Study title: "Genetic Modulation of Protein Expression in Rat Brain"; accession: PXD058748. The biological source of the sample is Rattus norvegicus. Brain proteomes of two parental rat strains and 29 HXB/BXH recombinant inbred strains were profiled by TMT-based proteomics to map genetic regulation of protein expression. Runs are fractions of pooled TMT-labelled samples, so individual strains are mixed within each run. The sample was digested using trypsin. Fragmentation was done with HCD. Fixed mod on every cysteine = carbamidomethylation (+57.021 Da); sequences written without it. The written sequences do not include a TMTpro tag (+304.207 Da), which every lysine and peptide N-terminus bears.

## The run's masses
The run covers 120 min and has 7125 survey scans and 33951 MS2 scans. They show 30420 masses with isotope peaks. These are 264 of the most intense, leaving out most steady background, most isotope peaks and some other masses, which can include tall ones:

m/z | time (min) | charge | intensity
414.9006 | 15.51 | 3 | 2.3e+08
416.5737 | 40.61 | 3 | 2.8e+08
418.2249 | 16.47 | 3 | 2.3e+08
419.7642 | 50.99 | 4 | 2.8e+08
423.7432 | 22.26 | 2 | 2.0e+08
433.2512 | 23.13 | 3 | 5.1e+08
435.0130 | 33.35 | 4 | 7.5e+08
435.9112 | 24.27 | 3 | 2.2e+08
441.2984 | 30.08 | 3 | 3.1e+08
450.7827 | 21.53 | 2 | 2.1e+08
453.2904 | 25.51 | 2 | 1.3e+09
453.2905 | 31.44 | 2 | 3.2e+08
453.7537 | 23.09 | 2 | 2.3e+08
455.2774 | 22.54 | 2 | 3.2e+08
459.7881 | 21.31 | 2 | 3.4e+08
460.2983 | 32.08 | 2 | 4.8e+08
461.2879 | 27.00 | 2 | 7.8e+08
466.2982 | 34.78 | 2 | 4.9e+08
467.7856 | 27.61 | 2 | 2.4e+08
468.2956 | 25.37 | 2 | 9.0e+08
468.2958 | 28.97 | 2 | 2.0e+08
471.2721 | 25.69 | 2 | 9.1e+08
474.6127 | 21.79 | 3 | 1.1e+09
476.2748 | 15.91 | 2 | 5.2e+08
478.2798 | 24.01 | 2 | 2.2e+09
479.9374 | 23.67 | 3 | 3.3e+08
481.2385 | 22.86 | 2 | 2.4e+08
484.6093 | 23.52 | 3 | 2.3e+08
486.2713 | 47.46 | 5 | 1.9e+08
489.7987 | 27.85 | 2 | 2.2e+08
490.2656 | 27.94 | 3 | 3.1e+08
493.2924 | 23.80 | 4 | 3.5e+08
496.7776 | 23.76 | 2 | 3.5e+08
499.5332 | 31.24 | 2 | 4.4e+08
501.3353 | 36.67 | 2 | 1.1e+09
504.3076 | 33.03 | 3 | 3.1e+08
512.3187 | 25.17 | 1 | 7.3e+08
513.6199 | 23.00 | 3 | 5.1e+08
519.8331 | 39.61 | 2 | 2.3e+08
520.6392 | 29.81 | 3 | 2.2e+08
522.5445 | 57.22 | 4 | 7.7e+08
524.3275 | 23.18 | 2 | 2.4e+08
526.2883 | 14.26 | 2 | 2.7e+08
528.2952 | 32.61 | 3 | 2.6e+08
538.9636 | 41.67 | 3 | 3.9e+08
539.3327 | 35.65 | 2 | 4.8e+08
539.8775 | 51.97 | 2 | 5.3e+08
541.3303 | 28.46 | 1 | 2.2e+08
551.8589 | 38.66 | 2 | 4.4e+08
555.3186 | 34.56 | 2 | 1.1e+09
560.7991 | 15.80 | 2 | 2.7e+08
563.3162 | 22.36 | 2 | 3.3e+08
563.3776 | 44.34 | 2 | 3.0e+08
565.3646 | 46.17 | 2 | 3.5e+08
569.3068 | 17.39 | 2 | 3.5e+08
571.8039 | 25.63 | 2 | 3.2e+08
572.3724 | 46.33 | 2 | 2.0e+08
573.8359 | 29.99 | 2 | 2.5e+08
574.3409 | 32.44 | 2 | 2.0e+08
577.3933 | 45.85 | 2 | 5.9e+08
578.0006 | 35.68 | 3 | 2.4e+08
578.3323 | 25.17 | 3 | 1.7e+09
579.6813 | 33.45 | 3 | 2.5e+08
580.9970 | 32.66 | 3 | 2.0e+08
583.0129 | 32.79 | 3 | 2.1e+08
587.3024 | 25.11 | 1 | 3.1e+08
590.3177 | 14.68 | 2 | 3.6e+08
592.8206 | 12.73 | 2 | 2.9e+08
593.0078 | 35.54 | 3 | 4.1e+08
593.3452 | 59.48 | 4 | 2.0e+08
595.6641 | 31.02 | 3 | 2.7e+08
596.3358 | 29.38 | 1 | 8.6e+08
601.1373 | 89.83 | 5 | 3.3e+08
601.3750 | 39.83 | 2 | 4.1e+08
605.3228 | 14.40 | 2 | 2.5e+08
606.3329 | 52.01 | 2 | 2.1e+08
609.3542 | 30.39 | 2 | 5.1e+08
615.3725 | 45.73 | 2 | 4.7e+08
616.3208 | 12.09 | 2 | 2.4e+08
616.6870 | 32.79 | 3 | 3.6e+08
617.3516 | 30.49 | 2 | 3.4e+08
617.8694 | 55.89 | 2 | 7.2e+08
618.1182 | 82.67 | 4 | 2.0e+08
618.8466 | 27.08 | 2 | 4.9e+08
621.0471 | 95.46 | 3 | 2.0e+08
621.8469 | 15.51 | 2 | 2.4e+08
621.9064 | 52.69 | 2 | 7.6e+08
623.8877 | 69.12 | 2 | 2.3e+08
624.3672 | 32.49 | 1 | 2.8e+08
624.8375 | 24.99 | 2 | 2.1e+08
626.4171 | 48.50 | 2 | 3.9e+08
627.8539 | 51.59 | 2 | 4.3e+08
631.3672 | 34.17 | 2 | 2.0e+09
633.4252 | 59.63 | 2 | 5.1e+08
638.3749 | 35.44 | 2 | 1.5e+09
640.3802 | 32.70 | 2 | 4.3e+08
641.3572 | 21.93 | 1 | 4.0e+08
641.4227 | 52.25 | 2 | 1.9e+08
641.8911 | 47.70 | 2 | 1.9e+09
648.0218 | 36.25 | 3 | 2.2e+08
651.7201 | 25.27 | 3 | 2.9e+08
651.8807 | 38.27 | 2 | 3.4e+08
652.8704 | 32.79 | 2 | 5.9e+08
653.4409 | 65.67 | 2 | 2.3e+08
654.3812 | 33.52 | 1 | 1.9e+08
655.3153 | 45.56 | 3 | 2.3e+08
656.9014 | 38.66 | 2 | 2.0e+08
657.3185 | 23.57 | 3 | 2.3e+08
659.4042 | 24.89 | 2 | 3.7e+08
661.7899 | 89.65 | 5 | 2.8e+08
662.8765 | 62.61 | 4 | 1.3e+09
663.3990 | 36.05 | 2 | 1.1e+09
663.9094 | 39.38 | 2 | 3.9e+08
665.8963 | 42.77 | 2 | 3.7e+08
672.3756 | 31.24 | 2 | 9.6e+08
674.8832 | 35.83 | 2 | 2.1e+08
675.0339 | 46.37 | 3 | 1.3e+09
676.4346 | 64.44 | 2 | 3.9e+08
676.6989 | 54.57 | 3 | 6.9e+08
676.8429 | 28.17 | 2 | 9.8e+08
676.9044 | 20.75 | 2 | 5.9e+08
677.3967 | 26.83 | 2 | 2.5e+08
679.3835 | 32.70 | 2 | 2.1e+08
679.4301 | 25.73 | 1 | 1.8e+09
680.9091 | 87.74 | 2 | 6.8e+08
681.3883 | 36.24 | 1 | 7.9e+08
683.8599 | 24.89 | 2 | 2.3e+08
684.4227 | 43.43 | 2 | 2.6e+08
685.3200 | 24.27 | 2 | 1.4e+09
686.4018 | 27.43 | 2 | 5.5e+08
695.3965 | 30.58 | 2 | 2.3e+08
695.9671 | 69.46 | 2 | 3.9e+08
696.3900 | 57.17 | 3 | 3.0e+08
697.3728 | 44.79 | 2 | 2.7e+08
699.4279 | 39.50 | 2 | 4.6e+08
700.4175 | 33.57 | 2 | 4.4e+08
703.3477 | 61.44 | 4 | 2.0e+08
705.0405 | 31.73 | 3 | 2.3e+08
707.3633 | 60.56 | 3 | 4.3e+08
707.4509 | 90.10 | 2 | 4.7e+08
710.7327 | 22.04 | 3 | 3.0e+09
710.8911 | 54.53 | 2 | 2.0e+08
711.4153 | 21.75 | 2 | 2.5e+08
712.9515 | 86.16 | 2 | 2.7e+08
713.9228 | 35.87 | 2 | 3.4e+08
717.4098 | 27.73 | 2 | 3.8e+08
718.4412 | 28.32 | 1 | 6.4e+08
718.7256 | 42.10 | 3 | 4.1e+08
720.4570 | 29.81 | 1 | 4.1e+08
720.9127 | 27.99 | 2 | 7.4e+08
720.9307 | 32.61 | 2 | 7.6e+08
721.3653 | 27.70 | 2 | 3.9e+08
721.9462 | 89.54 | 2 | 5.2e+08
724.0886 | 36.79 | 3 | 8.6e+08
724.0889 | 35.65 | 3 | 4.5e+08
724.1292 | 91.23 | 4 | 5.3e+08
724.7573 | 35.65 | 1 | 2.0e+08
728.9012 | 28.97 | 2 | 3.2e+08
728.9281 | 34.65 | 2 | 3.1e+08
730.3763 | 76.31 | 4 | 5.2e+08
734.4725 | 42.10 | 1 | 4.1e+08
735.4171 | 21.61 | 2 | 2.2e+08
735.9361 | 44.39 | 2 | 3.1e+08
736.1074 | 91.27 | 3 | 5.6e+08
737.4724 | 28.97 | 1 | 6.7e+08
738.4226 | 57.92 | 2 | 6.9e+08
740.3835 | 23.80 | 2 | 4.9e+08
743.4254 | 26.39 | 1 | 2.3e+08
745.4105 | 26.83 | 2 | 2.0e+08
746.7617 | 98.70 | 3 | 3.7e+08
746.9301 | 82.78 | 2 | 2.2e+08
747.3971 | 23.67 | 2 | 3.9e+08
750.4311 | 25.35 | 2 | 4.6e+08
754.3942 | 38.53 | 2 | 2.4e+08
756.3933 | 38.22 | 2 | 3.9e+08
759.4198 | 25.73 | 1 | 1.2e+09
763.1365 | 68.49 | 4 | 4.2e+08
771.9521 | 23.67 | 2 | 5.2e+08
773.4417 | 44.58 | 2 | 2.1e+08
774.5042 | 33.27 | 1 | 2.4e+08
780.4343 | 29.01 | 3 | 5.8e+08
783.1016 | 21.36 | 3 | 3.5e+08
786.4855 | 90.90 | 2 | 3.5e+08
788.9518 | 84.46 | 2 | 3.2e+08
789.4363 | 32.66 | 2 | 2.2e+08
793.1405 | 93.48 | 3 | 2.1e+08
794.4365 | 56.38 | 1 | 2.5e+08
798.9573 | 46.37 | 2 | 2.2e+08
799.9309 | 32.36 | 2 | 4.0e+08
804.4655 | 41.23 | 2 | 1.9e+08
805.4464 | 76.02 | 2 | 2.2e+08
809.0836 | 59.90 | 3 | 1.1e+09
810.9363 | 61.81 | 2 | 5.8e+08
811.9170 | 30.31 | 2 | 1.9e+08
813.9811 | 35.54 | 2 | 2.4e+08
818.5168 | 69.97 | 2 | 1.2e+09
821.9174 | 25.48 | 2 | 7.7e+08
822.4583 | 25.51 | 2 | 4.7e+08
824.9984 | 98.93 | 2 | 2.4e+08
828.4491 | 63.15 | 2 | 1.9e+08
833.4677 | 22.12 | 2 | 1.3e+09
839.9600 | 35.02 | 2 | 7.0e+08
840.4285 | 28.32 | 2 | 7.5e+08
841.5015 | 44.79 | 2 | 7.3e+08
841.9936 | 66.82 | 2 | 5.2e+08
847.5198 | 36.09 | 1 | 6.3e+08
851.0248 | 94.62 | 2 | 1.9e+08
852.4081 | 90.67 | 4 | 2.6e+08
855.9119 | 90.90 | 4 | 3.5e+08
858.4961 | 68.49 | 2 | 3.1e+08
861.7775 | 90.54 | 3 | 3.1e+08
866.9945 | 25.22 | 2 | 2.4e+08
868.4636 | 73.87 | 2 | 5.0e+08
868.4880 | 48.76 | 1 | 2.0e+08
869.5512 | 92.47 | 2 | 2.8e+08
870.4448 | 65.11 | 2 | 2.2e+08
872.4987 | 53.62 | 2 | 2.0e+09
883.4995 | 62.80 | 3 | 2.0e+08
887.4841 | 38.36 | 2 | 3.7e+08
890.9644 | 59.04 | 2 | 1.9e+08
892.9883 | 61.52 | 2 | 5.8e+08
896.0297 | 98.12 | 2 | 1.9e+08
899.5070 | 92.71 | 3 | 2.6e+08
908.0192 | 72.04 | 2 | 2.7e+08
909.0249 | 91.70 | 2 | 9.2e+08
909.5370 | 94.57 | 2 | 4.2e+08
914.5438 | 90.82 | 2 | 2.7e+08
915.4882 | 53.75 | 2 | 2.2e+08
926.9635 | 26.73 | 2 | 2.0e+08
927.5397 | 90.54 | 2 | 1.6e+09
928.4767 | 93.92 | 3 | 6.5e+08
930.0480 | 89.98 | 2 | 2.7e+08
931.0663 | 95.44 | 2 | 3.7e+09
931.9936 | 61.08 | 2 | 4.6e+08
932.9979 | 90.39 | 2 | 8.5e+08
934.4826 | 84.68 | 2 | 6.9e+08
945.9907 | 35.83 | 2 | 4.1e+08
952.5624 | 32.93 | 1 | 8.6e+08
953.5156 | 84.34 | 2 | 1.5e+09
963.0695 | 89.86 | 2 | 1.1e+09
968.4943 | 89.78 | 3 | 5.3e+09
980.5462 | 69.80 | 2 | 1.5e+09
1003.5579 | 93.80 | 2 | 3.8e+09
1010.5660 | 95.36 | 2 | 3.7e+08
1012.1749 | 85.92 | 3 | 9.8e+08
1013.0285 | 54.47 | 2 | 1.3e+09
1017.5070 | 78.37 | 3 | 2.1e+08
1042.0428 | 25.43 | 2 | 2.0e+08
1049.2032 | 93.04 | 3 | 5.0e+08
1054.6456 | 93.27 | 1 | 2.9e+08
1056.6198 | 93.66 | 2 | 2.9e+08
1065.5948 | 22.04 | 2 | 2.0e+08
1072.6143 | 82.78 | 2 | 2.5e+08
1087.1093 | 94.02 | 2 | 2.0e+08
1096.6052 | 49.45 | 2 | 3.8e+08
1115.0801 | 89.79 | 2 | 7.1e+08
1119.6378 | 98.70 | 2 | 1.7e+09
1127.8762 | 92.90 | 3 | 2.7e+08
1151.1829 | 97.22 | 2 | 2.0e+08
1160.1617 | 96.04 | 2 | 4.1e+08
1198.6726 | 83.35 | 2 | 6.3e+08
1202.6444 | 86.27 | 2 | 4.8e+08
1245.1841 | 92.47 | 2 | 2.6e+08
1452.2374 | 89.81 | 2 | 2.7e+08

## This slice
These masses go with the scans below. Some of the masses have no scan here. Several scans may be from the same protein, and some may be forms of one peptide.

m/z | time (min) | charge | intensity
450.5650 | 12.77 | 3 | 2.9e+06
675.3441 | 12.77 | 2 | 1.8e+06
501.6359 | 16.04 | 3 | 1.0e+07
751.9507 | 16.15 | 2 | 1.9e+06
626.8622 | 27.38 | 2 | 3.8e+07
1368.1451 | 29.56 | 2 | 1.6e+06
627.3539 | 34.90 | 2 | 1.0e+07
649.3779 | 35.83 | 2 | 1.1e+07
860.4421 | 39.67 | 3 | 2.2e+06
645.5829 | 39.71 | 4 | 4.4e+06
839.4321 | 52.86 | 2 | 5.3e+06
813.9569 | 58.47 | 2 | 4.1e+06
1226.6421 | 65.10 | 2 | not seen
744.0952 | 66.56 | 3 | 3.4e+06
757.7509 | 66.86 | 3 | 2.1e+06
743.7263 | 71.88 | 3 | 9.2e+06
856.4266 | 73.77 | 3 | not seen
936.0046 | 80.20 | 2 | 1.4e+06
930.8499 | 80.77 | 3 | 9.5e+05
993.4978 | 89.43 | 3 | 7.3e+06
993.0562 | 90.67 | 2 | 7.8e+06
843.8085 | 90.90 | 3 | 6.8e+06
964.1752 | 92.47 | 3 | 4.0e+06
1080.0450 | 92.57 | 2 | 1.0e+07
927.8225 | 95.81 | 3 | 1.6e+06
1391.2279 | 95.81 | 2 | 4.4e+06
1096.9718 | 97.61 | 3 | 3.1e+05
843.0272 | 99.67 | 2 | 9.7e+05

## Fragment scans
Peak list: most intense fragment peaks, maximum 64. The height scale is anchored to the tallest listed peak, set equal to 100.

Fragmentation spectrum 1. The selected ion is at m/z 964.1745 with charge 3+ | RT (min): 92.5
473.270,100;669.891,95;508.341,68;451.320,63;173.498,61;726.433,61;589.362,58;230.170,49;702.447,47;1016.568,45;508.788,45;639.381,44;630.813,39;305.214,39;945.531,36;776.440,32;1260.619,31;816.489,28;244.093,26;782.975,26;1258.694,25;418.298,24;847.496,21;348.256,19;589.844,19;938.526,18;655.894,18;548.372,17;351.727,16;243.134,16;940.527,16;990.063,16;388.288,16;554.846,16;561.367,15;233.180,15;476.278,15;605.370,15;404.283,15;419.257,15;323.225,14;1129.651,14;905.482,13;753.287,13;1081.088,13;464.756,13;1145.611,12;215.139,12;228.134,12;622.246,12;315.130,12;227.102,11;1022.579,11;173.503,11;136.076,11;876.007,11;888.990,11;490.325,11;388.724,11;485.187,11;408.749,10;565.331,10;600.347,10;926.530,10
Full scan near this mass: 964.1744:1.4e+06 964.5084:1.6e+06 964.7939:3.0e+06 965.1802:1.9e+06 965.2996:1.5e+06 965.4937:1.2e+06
Peak assignments:
- whole tag, 305.214
- internal-NEA, 315.130
- y4^2, 388.724
- b1, 419.257
- y1, 451.320
- b2, 476.278
- internal-PEEE, 485.187
- y2, 508.341
- a3, 561.367
- b3, 589.362
- internal-PEEEH, 622.246
- y8^2, 630.813
- y3, 639.381
- b4, 702.447
- internal-PEEEHM, 753.287
- y4, 776.440
- b5, 816.489
- y5, 905.482
- b6, 945.531
- b7, 1016.568
- b8, 1129.651
- b9, 1258.694
- y8, 1260.619
Ranking:
1. NGLLNEALELTGTPEEEHMGK, 99%

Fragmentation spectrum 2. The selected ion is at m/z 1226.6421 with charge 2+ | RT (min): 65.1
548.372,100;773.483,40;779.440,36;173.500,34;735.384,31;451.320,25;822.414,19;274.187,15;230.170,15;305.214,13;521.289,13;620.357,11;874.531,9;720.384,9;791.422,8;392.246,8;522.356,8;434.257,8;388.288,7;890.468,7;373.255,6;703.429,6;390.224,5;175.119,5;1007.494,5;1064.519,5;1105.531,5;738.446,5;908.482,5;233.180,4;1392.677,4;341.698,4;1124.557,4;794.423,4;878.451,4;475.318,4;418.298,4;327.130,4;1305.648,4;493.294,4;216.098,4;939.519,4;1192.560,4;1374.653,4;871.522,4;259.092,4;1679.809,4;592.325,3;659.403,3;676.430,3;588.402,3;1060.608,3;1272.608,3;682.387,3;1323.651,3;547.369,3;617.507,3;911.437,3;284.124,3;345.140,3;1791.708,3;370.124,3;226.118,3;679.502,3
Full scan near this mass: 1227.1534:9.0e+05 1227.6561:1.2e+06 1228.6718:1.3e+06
Peak assignments:
- internal-PQ, 226.118
- internal-PGE, 284.124
- whole tag, 305.214
- b1, 392.246
- y1, 451.320
- a2, 493.294
- b2, 521.289
- y2, 548.372
- b3, 620.357
- y3-NH3, 659.403
- y3, 676.430
- b4, 735.384
- y4, 773.483
- a5, 794.423
- b5, 822.414
- y5, 874.531
- y6, 1060.608
- b8, 1105.531
- b9, 1192.560
- b10, 1305.648
- b11, 1392.677
- b13, 1679.809
Ranking:
1. SEVDSPGESLSWTPQPK, 99%

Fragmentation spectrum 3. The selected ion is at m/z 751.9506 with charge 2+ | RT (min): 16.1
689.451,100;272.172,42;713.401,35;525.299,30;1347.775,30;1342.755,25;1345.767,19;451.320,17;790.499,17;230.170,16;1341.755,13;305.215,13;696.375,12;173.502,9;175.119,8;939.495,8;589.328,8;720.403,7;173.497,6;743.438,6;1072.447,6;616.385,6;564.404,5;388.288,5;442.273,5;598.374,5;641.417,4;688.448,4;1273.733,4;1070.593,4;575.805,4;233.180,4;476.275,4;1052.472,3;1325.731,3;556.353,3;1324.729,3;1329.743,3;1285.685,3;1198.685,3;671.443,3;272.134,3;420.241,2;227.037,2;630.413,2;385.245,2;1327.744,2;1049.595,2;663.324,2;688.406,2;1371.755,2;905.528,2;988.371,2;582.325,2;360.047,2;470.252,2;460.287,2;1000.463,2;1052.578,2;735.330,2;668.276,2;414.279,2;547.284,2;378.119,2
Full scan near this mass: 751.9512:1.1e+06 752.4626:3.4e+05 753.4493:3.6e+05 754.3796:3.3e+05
Peak assignments:
- whole tag, 305.215
- a1, 414.279
- b1, 442.273
- y1, 451.320
- b5^2, 470.252
- y2, 564.404
- b2, 598.374
- b3-NH3, 696.375
- b3, 713.401
- precursor-NH3^2, 743.438
- y4, 790.499
- y5, 905.528
- b5, 939.495
- b6, 1052.578
Ranking:
1. HRDPELK, 90%

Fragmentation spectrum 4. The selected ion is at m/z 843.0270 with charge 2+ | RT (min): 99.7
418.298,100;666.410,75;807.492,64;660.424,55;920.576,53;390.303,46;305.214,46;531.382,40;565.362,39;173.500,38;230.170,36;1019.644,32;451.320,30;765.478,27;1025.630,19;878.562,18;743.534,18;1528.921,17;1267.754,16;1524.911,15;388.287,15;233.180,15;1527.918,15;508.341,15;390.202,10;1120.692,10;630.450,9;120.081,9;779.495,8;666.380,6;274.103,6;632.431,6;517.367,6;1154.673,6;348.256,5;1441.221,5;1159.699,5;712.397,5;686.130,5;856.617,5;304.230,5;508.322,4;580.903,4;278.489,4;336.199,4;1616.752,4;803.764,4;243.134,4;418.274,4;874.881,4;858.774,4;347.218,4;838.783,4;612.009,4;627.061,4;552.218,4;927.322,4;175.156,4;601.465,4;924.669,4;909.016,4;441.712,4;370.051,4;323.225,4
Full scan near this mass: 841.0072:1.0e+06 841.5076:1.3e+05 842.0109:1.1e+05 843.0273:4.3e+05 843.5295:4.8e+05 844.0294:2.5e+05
Peak assignments:
- imm F, 120.081
- internal-LE, 243.134
- whole tag, 305.214
- internal-LEF, 390.202
- a1, 390.303
- b1, 418.298
- y1, 451.320
- y2, 508.341
- b2, 531.382
- y3, 565.362
- a3, 632.431
- b3, 660.424
- y4, 666.410
- y5, 765.478
- a4, 779.495
- b4, 807.492
- y6, 878.562
- b5, 920.576
- b6, 1019.644
- y7, 1025.630
- b7, 1120.692
- y8, 1154.673
- b8-H2O, 1159.699
- y9, 1267.754
Ranking:
1. ILEFLVTGGK, 99%

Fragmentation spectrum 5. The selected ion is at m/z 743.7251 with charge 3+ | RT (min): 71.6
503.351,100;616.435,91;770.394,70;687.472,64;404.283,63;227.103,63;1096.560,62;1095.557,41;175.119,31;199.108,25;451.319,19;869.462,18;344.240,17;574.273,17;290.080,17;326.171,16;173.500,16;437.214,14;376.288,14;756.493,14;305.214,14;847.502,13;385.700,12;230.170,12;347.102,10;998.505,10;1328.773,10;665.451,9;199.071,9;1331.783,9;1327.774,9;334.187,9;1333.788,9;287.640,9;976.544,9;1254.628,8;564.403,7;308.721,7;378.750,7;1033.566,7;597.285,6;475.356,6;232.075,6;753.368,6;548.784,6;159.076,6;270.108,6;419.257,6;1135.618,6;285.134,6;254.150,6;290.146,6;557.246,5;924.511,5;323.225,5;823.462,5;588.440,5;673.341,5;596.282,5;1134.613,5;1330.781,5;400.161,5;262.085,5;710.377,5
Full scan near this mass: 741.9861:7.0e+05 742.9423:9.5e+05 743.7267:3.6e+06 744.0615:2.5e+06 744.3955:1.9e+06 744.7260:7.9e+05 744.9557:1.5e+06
Peak assignments:
- internal-GT, 159.076
- y1, 175.119
- internal-TP, 199.108
- internal-PE, 227.103
- internal-AC, 232.075
- internal-CE-CO, 262.085
- internal-HF, 285.134
- y4^2, 287.640
- internal-CE, 290.080
- y2, 290.146
- whole tag, 305.214
- internal-PEV, 326.171
- internal-PVH, 334.187
- internal-CEG, 347.102
- a1, 376.288
- y6^2, 385.700
- internal-HFD, 400.161
- b1, 404.283
- y3, 437.214
- a2, 475.356
- b2, 503.351
- y4-NH3, 557.246
- y4, 574.273
- a3, 588.440
- internal-PVHFD, 596.282
- b3, 616.435
- y5, 673.341
- b4, 687.472
- y6-NH3, 753.368
- y6, 770.394
- b5, 847.502
- y7, 869.462
- b6, 976.544
- y8, 998.505
- b7, 1033.566
- y9, 1095.557
- b8, 1134.613
- b8 isotope, 1135.618
Ranking:
1. VVIACEGTPEVPVHFDR, 99%

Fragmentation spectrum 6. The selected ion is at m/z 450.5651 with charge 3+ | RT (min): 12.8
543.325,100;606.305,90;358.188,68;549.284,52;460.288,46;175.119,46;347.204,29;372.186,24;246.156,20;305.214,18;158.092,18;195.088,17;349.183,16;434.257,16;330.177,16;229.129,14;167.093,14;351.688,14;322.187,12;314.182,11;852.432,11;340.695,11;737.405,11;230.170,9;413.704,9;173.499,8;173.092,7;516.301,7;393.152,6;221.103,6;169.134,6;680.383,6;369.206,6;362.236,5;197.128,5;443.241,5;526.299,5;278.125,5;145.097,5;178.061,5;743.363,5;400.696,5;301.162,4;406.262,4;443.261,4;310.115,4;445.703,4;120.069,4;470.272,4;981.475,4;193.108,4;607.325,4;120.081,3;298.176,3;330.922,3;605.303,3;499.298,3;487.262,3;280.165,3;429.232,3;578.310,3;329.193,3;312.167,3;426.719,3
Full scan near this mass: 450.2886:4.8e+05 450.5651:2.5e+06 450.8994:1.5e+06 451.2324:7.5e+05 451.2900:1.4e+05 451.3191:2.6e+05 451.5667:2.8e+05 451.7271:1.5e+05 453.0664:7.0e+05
Peak assignments:
- internal-TA-CO, 145.097
- y1-NH3, 158.092
- internal-GH-CO, 167.093
- internal-TA, 173.092
- y1, 175.119
- internal-GH, 195.088
- y2-NH3, 229.129
- y2, 246.156
- whole tag, 305.214
- internal-DGH, 310.115
- y3-H2O, 329.193
- y3-NH3, 330.177
- y3, 347.204
- b4^2, 372.186
- a1, 406.262
- precursor-CH4SO^3, 429.232
- b1, 434.257
- y4-NH3, 443.261
- b5^2, 445.703
- y4, 460.288
- y5-CH4SO, 543.325
- b2, 549.284
- a3, 578.310
- b3, 606.305
- y5, 607.325
- y6-CH4SO, 680.383
- y7-CH4SO, 737.405
- b4, 743.363
- y8-CH4SO, 852.432
Ranking:
1. EDGHM[+15.9949]ITAR, 99%

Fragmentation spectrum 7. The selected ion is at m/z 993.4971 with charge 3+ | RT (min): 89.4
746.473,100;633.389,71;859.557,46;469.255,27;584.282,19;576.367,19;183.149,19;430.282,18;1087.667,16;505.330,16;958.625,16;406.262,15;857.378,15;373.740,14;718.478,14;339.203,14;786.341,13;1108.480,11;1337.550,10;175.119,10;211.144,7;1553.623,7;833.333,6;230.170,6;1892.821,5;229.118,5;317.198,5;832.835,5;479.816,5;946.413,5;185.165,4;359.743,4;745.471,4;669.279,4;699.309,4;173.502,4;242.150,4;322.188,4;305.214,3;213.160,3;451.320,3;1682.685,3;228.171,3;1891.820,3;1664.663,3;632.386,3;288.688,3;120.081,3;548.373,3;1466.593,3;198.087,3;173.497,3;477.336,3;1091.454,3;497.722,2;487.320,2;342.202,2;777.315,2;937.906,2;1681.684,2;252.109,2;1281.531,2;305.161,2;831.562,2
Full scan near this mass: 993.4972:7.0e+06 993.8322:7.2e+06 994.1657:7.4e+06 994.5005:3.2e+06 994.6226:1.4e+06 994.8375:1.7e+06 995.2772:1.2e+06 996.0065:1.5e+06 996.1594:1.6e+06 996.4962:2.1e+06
Peak assignments:
- imm F, 120.081
- y1, 175.119
- internal-PI-CO, 183.149
- internal-IV-CO, 185.165
- internal-PI, 211.144
- internal-IV, 213.160
- internal-VE, 229.118
- internal-IQ, 242.150
- internal-NH, 252.109
- y2-NH3, 305.161
- whole tag, 305.214
- y2, 322.188
- internal-PIQ, 339.203
- internal-IVE, 342.202
- b1, 406.262
- y3, 469.255
- a2, 477.336
- b2-H2O, 487.320
- y8^2, 497.722
- b2, 505.330
- a3, 548.373
- b3, 576.367
- y4, 584.282
- b4, 633.389
- y12^2, 669.279
- y5, 699.309
- a5, 718.478
- b5, 746.473
- y14^2, 777.315
- y6, 786.341
- a6, 831.562
- y15-NH3^2, 832.835
- y15-NH3^2 isotope, 833.333
- y7, 857.378
- b6, 859.557
- y17-NH3^2, 937.906
- y17^2, 946.413
- b7, 958.625
- b8, 1087.667
- y9-NH3, 1091.454
- y9, 1108.480
- y12, 1337.550
- y13, 1466.593
- y14, 1553.623
- y15-NH3, 1664.663
- y15, 1681.684
- y15 isotope, 1682.685
- y17, 1891.820
- y17 isotope, 1892.821
Ranking:
1. TVAGIIVEPIQSEGGDNHASDDFFR, 99%

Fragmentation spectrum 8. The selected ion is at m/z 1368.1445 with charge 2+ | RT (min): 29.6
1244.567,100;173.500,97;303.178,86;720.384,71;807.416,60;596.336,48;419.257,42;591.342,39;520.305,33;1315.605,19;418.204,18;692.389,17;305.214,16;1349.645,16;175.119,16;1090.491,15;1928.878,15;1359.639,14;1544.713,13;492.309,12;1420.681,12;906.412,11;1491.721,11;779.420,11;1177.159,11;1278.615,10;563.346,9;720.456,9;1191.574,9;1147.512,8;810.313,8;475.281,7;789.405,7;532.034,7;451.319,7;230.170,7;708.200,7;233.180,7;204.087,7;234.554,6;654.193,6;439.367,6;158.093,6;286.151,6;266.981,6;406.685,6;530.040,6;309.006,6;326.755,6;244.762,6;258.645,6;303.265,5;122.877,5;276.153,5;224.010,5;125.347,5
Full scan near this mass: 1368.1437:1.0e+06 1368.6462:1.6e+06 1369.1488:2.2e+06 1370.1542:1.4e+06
Peak assignments:
- y1-NH3, 158.093
- y1, 175.119
- y3-NH3, 286.151
- y3, 303.178
- whole tag, 305.214
- y4, 418.204
- b1, 419.257
- a2, 492.309
- b2, 520.305
- a3, 563.346
- b3, 591.342
- a4, 692.389
- b4, 720.384
- a5, 779.420
- b5-H2O, 789.405
- b5, 807.416
- y9, 906.412
- y11, 1090.491
- y12, 1147.512
- b9, 1191.574
- y13, 1244.567
- b10, 1278.615
- y14, 1315.605
- b11, 1349.645
- precursor-NH3^2, 1359.639
- b12, 1420.681
- b13, 1491.721
- y17, 1544.713
- y21, 1928.878
Ranking:
1. NTAESPTGESAAAPGPSGSACLDAGR, 99%

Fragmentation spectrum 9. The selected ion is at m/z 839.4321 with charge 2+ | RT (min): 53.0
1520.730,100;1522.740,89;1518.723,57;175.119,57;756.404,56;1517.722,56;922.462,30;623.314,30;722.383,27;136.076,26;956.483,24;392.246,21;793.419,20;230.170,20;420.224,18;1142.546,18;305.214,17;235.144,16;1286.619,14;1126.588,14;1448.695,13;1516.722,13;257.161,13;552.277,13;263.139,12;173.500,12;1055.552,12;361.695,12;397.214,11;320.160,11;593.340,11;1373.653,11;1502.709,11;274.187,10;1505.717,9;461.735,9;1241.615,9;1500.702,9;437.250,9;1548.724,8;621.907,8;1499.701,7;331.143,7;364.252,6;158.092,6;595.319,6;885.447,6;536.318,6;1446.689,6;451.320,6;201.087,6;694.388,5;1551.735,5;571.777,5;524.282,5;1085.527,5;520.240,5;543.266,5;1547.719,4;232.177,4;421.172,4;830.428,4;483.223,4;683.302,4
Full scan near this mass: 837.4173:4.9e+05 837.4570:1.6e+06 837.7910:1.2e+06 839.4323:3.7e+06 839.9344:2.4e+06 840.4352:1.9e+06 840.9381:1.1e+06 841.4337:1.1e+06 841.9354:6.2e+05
Peak assignments:
- imm Y, 136.076
- y1-NH3, 158.092
- y1, 175.119
- internal-AE, 201.087
- internal-VY-CO, 235.144
- y2-NH3, 257.161
- internal-VY, 263.139
- y2, 274.187
- whole tag, 305.214
- internal-YGV, 320.160
- internal-CAV, 331.143
- a1, 364.252
- b1, 392.246
- y3-NH3, 420.224
- internal-AEYG, 421.172
- y3, 437.250
- internal-YGVY, 483.223
- a2, 524.282
- y4, 536.318
- b2, 552.277
- y5, 593.340
- a3, 595.319
- b3, 623.314
- a4, 694.388
- b4, 722.383
- y6, 756.404
- b5, 793.419
- precursor-H2O^2, 830.428
- y7, 885.447
- b6, 922.462
- y8, 956.483
- y9, 1055.552
- b7, 1085.527
- y10, 1126.588
- b8, 1142.546
- b9, 1241.615
- y11, 1286.619
Ranking:
1. SCAVAEYGVYVR, 99%

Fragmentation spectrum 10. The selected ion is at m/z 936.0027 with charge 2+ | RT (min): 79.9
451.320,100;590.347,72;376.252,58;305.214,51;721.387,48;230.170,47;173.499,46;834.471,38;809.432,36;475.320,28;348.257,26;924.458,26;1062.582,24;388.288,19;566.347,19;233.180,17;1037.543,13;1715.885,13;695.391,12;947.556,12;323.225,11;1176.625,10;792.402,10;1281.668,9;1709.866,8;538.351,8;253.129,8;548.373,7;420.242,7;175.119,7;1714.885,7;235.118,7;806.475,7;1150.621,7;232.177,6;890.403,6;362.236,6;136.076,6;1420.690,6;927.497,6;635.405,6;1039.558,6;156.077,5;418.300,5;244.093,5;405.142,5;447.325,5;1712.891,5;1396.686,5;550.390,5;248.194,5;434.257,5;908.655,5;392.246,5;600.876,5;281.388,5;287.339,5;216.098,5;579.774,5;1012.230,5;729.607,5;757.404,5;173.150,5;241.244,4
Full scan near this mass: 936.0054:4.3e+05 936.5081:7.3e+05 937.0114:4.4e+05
Peak assignments:
- internal-NE-CO, 216.098
- internal-NE, 244.093
- whole tag, 305.214
- a1, 348.257
- b1, 376.252
- a2, 447.325
- y1, 451.320
- b2, 475.320
- y2, 566.347
- b3, 590.347
- y3, 695.391
- b4, 721.387
- y4-NH3, 792.402
- a5, 806.475
- y4, 809.432
- b5, 834.471
- y5, 924.458
- precursor-NH3^2, 927.497
- b6, 947.556
- y6, 1037.543
- b7, 1062.582
- y7, 1150.621
- b8, 1176.625
- y8, 1281.668
- y9, 1396.686
- b10, 1420.690
Ranking:
1. AVDMLLDNEDK, 99%

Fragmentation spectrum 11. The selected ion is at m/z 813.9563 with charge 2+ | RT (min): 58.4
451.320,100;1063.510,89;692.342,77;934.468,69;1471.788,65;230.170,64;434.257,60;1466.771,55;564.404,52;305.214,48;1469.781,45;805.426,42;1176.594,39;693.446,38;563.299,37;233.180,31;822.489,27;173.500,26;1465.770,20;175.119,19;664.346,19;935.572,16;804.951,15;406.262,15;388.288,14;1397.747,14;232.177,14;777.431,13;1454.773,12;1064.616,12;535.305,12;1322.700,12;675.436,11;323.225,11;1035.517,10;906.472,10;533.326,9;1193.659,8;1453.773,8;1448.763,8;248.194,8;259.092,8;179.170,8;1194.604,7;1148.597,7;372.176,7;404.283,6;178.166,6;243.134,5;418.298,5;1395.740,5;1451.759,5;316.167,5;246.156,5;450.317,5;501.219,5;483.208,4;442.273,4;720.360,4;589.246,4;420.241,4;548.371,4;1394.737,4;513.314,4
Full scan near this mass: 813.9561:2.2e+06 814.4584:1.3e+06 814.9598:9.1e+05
Peak assignments:
- internal-EL, 243.134
- internal-EE, 259.092
- whole tag, 305.214
- internal-EEL, 372.176
- a1, 406.262
- b1, 434.257
- y1, 451.320
- internal-EELE, 501.219
- a2, 535.305
- b2, 563.299
- y2, 564.404
- a3, 664.346
- y3-H2O, 675.436
- b3, 692.342
- y3, 693.446
- a4, 777.431
- precursor-H2O^2, 804.951
- b4, 805.426
- y4, 822.489
- a5, 906.472
- b5, 934.468
- y5, 935.572
- a6, 1035.517
- b6, 1063.510
- y6, 1064.616
- a7, 1148.597
- b7, 1176.594
- y7, 1193.659
Ranking:
1. EEELEELK, 99%

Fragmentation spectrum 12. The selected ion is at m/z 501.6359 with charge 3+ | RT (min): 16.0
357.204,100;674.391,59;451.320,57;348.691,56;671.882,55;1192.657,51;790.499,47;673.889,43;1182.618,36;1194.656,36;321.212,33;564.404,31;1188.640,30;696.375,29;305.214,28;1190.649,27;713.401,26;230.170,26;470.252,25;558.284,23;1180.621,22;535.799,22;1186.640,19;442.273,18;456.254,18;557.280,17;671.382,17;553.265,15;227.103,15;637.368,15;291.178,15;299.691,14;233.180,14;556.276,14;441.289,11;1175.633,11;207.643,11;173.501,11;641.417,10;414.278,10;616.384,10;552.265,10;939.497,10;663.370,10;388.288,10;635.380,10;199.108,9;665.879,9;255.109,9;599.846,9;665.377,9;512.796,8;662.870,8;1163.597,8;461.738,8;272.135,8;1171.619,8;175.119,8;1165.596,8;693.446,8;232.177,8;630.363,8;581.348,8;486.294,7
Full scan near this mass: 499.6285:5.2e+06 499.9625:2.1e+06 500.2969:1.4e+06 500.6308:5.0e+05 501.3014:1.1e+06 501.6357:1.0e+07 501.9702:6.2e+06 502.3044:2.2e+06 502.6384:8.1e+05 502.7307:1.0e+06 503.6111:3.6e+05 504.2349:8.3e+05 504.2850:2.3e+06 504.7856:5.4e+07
The same neutral mass as scan 3, at another charge and at about the same time. The peaks in common include scan 3's b1, b3, b5, b5^2, y1, y2 and y4.
Peak assignments:
- b2-NH3^2, 291.178
- b2^2, 299.691
- whole tag, 305.214
- b3-NH3^2, 348.691
- b3^2, 357.204
- a1, 414.278
- b1, 442.273
- y1, 451.320
- b5-NH3^2, 461.738
- b5^2, 470.252
- y2, 564.404
- b2-NH3, 581.348
- y3, 693.446
- b3-NH3, 696.375
- b3, 713.401
- y4, 790.499
- b5, 939.497
Ranking:
1. HRDPELK, 99%

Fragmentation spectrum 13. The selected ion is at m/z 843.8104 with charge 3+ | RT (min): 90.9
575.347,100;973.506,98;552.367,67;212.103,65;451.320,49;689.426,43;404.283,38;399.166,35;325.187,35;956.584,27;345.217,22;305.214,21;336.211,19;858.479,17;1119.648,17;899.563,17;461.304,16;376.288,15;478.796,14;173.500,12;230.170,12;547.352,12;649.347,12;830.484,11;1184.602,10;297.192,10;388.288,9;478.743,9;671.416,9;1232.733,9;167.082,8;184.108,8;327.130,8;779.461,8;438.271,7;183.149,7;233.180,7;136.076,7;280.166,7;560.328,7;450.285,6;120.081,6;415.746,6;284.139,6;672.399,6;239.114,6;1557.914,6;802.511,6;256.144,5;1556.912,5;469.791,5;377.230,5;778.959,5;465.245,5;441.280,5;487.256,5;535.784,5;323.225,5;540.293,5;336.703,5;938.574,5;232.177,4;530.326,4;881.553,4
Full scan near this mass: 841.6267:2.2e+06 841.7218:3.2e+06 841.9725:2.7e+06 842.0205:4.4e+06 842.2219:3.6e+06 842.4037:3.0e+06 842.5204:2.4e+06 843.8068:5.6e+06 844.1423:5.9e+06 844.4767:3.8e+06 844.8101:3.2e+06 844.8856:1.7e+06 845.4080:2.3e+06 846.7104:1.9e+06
Peak assignments:
- imm Y, 136.076
- internal-NP-CO, 184.108
- internal-NP, 212.103
- internal-HT, 239.114
- internal-PW-CO, 256.144
- internal-PW, 284.139
- whole tag, 305.214
- internal-PNI, 325.187
- internal-DPN, 327.130
- y3-H2O^2, 336.211
- y3-NH3^2, 336.703
- y3^2, 345.217
- a1, 376.288
- internal-PWD, 399.166
- b1, 404.283
- internal-PNIL, 438.271
- y5-H2O^2, 441.280
- y5^2, 450.285
- y1, 451.320
- b2, 461.304
- y6-H2O^2, 469.791
- y6^2, 478.796
- a3, 547.352
- y2, 552.367
- y7^2, 560.328
- b3, 575.347
- y3-H2O, 671.416
- b4, 672.399
- y3, 689.426
- y11^2, 778.959
- y11^2 isotope, 779.461
- y4, 802.511
- a5, 830.484
- b5, 858.479
- y5-H2O, 881.553
- y5, 899.563
- y6-H2O, 938.574
- y6, 956.584
- b6, 973.506
- y7, 1119.648
- b8, 1184.602
- y8, 1232.733
- y11, 1556.912
- y11 isotope, 1557.914
Ranking:
1. VGNPWDPNILYGPLHTK, 99%

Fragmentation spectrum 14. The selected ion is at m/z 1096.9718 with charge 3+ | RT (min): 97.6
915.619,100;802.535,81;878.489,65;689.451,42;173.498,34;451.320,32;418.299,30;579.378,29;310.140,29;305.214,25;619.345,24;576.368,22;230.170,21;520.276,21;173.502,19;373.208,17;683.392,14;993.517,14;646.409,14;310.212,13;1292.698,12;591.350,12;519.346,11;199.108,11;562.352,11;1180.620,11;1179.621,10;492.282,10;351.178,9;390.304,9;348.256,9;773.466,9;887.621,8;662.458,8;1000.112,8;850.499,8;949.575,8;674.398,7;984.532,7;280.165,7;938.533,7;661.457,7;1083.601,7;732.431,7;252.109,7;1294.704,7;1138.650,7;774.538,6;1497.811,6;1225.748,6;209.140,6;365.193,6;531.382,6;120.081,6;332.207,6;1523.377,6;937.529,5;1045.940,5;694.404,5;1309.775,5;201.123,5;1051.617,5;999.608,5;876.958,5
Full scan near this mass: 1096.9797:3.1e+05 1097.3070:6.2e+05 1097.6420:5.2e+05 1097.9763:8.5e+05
Peak assignments:
- internal-IS, 201.123
- internal-NH, 252.109
- whole tag, 305.214
- internal-PPD, 310.140
- internal-PIV, 310.212
- internal-NHV, 351.178
- internal-INH, 365.193
- a1, 390.304
- b1, 418.299
- y1, 451.320
- b2, 519.346
- internal-PPDPI, 520.276
- y2-NH3, 562.352
- b3, 576.368
- y2, 579.378
- internal-PPDPIV, 619.345
- a4, 661.457
- internal-PIVINH, 674.398
- b4, 689.451
- y3, 694.404
- a5, 774.538
- b5, 802.535
- y5, 878.489
- a6, 887.621
- b6, 915.619
- b15^2, 949.575
- y6, 993.517
- y8, 1179.621
- y8 isotope, 1180.620
- y9, 1292.698
Ranking:
1. LTGLLLPPDPIVINHVISVDPSDQK, 99%

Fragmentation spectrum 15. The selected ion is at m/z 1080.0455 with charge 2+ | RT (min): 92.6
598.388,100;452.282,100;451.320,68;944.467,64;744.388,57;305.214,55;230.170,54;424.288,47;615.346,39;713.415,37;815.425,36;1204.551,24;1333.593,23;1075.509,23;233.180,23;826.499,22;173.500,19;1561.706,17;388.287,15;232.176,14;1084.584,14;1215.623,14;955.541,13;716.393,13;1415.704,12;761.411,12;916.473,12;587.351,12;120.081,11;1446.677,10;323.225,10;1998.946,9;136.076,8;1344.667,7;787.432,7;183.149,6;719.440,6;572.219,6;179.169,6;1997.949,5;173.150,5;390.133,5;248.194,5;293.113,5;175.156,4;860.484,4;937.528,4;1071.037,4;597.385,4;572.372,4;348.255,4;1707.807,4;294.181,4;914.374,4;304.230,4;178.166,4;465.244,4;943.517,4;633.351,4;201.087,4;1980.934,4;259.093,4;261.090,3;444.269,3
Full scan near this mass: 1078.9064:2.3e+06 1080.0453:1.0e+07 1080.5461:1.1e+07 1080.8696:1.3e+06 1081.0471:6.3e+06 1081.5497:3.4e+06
Peak assignments:
- imm F, 120.081
- imm Y, 136.076
- internal-EA, 201.087
- internal-EE, 259.093
- internal-EM, 261.090
- internal-YE, 293.113
- whole tag, 305.214
- internal-EME, 390.133
- a1, 424.288
- y1, 451.320
- b1, 452.282
- a2, 587.351
- y2, 598.388
- b2, 615.346
- y3, 713.415
- a3, 716.393
- b3, 744.388
- a4, 787.432
- b4, 815.425
- y4, 826.499
- a5, 916.473
- y5-H2O, 937.528
- b5, 944.467
- y5, 955.541
- precursor-H2O^2, 1071.037
- b6, 1075.509
- y6, 1084.584
- b7, 1204.551
- y7, 1215.623
- b8, 1333.593
- y8, 1344.667
- y9, 1415.704
- b9, 1446.677
- b10, 1561.706
- y11, 1707.807
Ranking:
1. FYEAEMEELDFK, 99%

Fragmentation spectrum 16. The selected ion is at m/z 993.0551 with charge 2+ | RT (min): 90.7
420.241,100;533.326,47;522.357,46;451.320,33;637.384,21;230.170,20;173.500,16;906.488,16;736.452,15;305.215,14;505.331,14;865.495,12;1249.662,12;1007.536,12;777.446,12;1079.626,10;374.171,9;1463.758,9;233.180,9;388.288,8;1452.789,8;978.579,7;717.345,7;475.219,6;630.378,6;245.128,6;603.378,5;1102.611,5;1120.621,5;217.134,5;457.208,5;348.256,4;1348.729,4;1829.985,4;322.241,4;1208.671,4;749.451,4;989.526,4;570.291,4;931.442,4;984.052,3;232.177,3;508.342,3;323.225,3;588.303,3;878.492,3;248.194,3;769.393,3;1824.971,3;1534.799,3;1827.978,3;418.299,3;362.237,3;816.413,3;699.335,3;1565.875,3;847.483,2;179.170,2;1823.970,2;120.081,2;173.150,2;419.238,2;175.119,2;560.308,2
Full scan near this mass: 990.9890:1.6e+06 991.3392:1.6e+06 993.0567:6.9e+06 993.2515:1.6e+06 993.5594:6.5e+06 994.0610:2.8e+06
Peak assignments:
- imm F, 120.081
- internal-PF-CO, 217.134
- internal-PF, 245.128
- whole tag, 305.215
- internal-PFE, 374.171
- b1, 420.241
- y1, 451.320
- internal-PFET, 475.219
- a2, 505.331
- y2, 522.357
- b2, 533.326
- internal-PFETL, 588.303
- b3, 630.378
- y3, 637.384
- internal-PFETLE, 717.345
- y4, 736.452
- a4, 749.451
- b4, 777.446
- y5-H2O, 847.483
- y5, 865.495
- a5, 878.492
- b5, 906.488
- y6, 978.579
- precursor-H2O^2, 984.052
- b6-H2O, 989.526
- b6, 1007.536
- y7, 1079.626
- b7-H2O, 1102.611
- b7, 1120.621
- y8, 1208.671
- b8, 1249.662
- b9, 1348.729
- y10, 1452.789
- b10, 1463.758
- b11, 1534.799
- y11, 1565.875
Ranking:
1. DLPFETLEVDAK, 99%

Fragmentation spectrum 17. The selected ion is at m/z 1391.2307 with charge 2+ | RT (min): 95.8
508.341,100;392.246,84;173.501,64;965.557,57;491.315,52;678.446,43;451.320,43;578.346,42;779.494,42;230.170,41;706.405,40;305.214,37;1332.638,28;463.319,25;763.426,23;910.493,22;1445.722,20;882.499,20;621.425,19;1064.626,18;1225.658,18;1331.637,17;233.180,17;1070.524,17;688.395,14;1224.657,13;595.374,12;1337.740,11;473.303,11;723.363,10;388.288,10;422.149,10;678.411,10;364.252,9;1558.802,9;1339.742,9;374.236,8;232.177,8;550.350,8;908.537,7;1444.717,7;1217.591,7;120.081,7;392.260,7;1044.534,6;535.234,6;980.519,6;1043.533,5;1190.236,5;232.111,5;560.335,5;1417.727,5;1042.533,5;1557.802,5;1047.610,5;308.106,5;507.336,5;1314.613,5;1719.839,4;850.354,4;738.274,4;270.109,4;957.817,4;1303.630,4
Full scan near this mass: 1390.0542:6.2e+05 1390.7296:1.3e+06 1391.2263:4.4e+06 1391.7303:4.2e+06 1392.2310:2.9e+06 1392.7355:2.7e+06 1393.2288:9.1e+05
Peak assignments:
- imm F, 120.081
- whole tag, 305.214
- internal-FC, 308.106
- a1, 364.252
- b1, 392.246
- internal-CFN, 422.149
- y1, 451.320
- a2, 463.319
- b2-H2O, 473.303
- b2, 491.315
- y2, 508.341
- internal-CFNI, 535.234
- a3, 550.350
- b3-H2O, 560.335
- b3, 578.346
- y3, 621.425
- a4, 678.411
- y4, 678.446
- b4-H2O, 688.395
- b4, 706.405
- b5, 763.426
- y5, 779.494
- a6, 882.499
- y6, 908.537
- b6, 910.493
- y7, 965.557
- a7, 1042.533
- a7 isotope, 1043.533
- a7 2nd isotope, 1044.534
- y8, 1064.626
- b7, 1070.524
- b8, 1217.591
- y9, 1224.657
- y9 isotope, 1225.658
- b9-NH3, 1314.613
- b9, 1331.637
- y10, 1337.740
- b10, 1444.717
- b11, 1557.802
Ranking:
1. SVSQGFCFNILCVGETGLGK, 99%

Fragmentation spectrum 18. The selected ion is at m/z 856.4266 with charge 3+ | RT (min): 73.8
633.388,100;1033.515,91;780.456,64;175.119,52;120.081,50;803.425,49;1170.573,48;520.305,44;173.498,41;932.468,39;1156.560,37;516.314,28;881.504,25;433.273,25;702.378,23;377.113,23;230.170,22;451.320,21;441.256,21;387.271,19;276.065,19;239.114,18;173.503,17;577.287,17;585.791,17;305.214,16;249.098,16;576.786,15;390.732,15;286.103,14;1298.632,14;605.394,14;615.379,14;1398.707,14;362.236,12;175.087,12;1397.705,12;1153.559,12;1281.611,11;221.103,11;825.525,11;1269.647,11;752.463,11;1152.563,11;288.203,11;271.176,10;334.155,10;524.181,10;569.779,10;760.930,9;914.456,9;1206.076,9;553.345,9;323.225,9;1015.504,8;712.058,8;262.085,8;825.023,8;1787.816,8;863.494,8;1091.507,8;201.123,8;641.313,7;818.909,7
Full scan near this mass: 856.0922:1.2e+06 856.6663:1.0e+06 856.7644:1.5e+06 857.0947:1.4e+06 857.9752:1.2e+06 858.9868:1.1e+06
Peak assignments:
- imm F, 120.081
- y1, 175.119
- internal-SL, 201.123
- internal-HT-H2O, 221.103
- internal-HT, 239.114
- internal-TC, 262.085
- y2-NH3, 271.176
- internal-CD, 276.065
- y2, 288.203
- whole tag, 305.214
- b1, 362.236
- internal-TCD, 377.113
- y3, 387.271
- b2, 433.273
- y4, 516.314
- b3, 520.305
- internal-FTCD, 524.181
- y10-H2O^2, 576.786
- y10-H2O^2 isotope, 577.287
- y10^2, 585.791
- a4, 605.394
- b4-H2O, 615.379
- b4, 633.388
- y6, 702.378
- a5, 752.463
- b5, 780.456
- y7, 803.425
- b6-H2O, 863.494
- b6, 881.504
- y8-H2O, 914.456
- y8, 932.468
- y9-H2O, 1015.504
- y9, 1033.515
- y10-H2O, 1152.563
- y10-H2O isotope, 1153.559
- b8, 1156.560
- y10, 1170.573
- b9, 1269.647
- y11-NH3, 1281.611
- y11, 1298.632
- b10, 1397.705
- b10 isotope, 1398.707
- y15, 1787.816
Ranking:
1. GASLFTCDLQHTETGEEVLR, 99%

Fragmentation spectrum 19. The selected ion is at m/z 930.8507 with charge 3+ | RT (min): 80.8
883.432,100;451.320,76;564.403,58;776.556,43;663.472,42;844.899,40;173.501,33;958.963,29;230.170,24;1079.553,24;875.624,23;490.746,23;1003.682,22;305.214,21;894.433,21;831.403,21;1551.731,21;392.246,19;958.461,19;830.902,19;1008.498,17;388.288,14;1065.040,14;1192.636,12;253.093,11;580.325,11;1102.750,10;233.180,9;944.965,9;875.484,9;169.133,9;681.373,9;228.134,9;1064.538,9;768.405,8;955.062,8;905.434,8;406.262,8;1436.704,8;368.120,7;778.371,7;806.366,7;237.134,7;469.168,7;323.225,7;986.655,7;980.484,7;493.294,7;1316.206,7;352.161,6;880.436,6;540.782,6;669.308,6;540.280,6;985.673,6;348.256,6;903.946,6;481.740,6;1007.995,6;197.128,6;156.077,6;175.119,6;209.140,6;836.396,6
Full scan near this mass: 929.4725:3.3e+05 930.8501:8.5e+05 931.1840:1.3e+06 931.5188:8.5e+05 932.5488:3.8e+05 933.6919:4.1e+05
Peak assignments:
- internal-PV-CO, 169.133
- internal-PV, 197.128
- internal-HV-CO, 209.140
- internal-VQ, 228.134
- internal-HV, 237.134
- internal-DH, 253.093
- whole tag, 305.214
- internal-DHV, 352.161
- internal-DDH, 368.120
- b1, 392.246
- y1, 451.320
- b2, 493.294
- y2, 564.403
- b3, 580.325
- y3, 663.472
- internal-PVIEDD, 669.308
- b4, 681.373
- b5, 768.405
- y4, 776.556
- b13^2, 844.899
- y5, 875.624
- b6, 883.432
- b14^2, 894.433
- b15^2, 958.461
- b15^2 isotope, 958.963
- b7, 980.484
- y6-NH3, 986.655
- y6, 1003.682
- b16^2, 1007.995
- b17^2, 1064.538
- b17^2 isotope, 1065.040
- b8, 1079.553
- y7, 1102.750
- b9, 1192.636
- b11, 1436.704
- b12, 1551.731
Ranking:
1. STSTSDPVIEDDHVQVLVLK, 99%

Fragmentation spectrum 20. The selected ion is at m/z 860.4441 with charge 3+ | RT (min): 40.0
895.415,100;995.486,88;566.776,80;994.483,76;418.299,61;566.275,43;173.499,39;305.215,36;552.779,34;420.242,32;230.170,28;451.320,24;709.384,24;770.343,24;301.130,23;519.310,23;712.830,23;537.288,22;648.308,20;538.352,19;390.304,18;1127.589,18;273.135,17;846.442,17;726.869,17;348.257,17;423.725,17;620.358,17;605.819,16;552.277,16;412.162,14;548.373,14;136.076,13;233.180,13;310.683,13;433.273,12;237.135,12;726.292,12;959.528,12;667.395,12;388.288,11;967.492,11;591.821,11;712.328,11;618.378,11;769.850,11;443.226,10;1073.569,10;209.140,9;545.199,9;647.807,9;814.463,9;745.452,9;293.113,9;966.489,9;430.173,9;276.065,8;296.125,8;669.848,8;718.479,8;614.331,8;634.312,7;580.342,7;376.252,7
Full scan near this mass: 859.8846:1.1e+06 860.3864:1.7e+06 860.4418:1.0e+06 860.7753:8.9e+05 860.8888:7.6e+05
Peak assignments:
- whole tag, 305.215
- b4^2, 423.725
- b1, 433.273
- y1, 451.320
- b6^2, 537.288
- y2, 538.352
- b2, 580.342
- b7^2, 605.819
- y3, 667.395
- b8^2, 669.848
- b3, 709.384
- b9^2, 726.869
- y4, 814.463
- b4, 846.442
- b5, 959.528
- b6, 1073.569
- y7, 1127.589
Ranking:
1. QFEHLNHQNPDTFESK, 99%

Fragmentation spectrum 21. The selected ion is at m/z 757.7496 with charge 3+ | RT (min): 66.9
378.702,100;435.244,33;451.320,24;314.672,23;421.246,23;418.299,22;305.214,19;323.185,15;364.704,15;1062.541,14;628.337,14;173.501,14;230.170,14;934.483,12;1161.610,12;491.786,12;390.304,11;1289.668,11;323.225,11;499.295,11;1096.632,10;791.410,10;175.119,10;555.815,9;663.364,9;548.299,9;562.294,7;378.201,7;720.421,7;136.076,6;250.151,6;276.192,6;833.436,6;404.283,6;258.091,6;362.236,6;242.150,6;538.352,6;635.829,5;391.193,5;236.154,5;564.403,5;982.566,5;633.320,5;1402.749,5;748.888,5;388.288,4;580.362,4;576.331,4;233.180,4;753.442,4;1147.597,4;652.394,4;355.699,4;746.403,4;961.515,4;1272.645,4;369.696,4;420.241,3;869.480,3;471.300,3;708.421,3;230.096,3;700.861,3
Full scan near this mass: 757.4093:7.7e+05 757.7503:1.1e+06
Peak assignments:
- y1, 175.119
- internal-QI, 242.150
- b2^2, 250.151
- whole tag, 305.214
- b3^2, 314.672
- b1, 362.236
- y6-H2O^2, 364.704
- b4-H2O^2, 369.696
- b4^2, 378.702
- y3, 391.193
- b5^2, 435.244
- a2, 471.300
- b6^2, 491.786
- b2, 499.295
- b7^2, 555.815
- b3, 628.337
- y5, 633.320
- y6, 746.403
- y7, 833.436
- b5, 869.480
- y8, 934.483
- b6, 982.566
- y9, 1062.541
- y10, 1161.610
- y11-NH3, 1272.645
- y11, 1289.668
- y12, 1402.749
Ranking:
1. GHEQILQVQTSILESER, 99%

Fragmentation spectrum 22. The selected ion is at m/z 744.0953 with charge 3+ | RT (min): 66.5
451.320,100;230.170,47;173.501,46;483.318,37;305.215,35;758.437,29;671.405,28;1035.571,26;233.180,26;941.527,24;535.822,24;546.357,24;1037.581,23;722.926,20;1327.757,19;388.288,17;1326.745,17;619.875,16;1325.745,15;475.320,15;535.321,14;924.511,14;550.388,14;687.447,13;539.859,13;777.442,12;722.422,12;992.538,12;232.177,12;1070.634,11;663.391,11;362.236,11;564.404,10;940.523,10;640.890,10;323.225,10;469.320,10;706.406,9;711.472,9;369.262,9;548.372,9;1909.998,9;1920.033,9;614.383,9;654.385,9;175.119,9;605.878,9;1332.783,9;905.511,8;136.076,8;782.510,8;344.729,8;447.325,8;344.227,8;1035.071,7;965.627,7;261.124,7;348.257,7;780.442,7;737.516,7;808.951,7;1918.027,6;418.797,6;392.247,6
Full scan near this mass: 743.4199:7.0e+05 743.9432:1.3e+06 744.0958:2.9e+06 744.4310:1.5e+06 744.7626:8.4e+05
Peak assignments:
- imm Y, 136.076
- whole tag, 305.215
- b1^2, 369.262
- b2^2, 418.797
- y1, 451.320
- b3^2, 483.318
- b4^2, 539.859
- y2, 614.383
- b5^2, 619.875
- b6^2, 663.391
- y3, 671.405
- b1, 737.516
- y4, 758.437
- b8^2, 780.442
- b9^2, 808.951
- y5, 905.511
- b3, 965.627
- y6, 992.538
Ranking:
1. KVELCSFSGYK, 99%

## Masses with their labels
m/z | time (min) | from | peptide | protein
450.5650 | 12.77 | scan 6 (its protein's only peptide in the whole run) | EDGHM[+15.9949]ITAR | Mtarc2 (rests on one peptide)
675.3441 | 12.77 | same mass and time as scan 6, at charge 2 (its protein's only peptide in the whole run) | EDGHM[+15.9949]ITAR | Mtarc2 (rests on one peptide)
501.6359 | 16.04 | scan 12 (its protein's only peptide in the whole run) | HRDPELK | Dnajc11 (rests on one peptide)
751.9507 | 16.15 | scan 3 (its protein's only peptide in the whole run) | HRDPELK | Dnajc11 (rests on one peptide)
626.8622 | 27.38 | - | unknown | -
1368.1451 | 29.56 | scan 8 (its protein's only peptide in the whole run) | NTAESPTGESAAAPGPSGSACLDAGR | Nhsl2 (rests on one peptide)
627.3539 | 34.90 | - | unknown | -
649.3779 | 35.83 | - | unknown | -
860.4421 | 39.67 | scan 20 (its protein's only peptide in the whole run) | QFEHLNHQNPDTFESK | Nucb2 (rests on one peptide)
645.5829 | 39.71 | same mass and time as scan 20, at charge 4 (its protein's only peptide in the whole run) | QFEHLNHQNPDTFESK | Nucb2 (rests on one peptide)
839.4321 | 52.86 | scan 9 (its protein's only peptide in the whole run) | SCAVAEYGVYVR | Hp (rests on one peptide)
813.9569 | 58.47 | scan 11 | EEELEELK | Psme3ip1
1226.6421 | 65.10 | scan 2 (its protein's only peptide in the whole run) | SEVDSPGESLSWTPQPK | KIAA1671 homolog (A0A0G2JZ88) (rests on one peptide)
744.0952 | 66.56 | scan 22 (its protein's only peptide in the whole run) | KVELCSFSGYK | Rpl24 (rests on one peptide)
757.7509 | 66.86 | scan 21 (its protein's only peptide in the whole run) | GHEQILQVQTSILESER | Unc5d (rests on one peptide)
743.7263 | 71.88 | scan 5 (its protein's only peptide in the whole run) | VVIACEGTPEVPVHFDR | Rnase4 (rests on one peptide)
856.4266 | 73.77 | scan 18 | GASLFTCDLQHTETGEEVLR | Vps39
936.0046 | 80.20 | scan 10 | AVDMLLDNEDK | Vps41
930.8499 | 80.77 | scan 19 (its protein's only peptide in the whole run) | STSTSDPVIEDDHVQVLVLK | Fbxo38 (rests on one peptide)
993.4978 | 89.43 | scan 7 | TVAGIIVEPIQSEGGDNHASDDFFR | Abat
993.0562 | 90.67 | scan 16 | DLPFETLEVDAK | Mrpl39
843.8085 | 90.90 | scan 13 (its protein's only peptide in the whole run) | VGNPWDPNILYGPLHTK | Aldh7a1 (rests on one peptide)
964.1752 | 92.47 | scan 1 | NGLLNEALELTGTPEEEHMGK | Kcnd3
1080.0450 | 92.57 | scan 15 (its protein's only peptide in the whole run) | FYEAEMEELDFK | Serpinb6a (rests on one peptide)
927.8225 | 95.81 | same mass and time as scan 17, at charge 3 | SVSQGFCFNILCVGETGLGK | Septin6
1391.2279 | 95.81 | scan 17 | SVSQGFCFNILCVGETGLGK | Septin6
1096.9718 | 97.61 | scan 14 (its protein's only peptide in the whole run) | LTGLLLPPDPIVINHVISVDPSDQK | Smarcd3 (rests on one peptide)
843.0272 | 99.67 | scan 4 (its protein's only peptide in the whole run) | ILEFLVTGGK | Slc43a1 (rests on one peptide)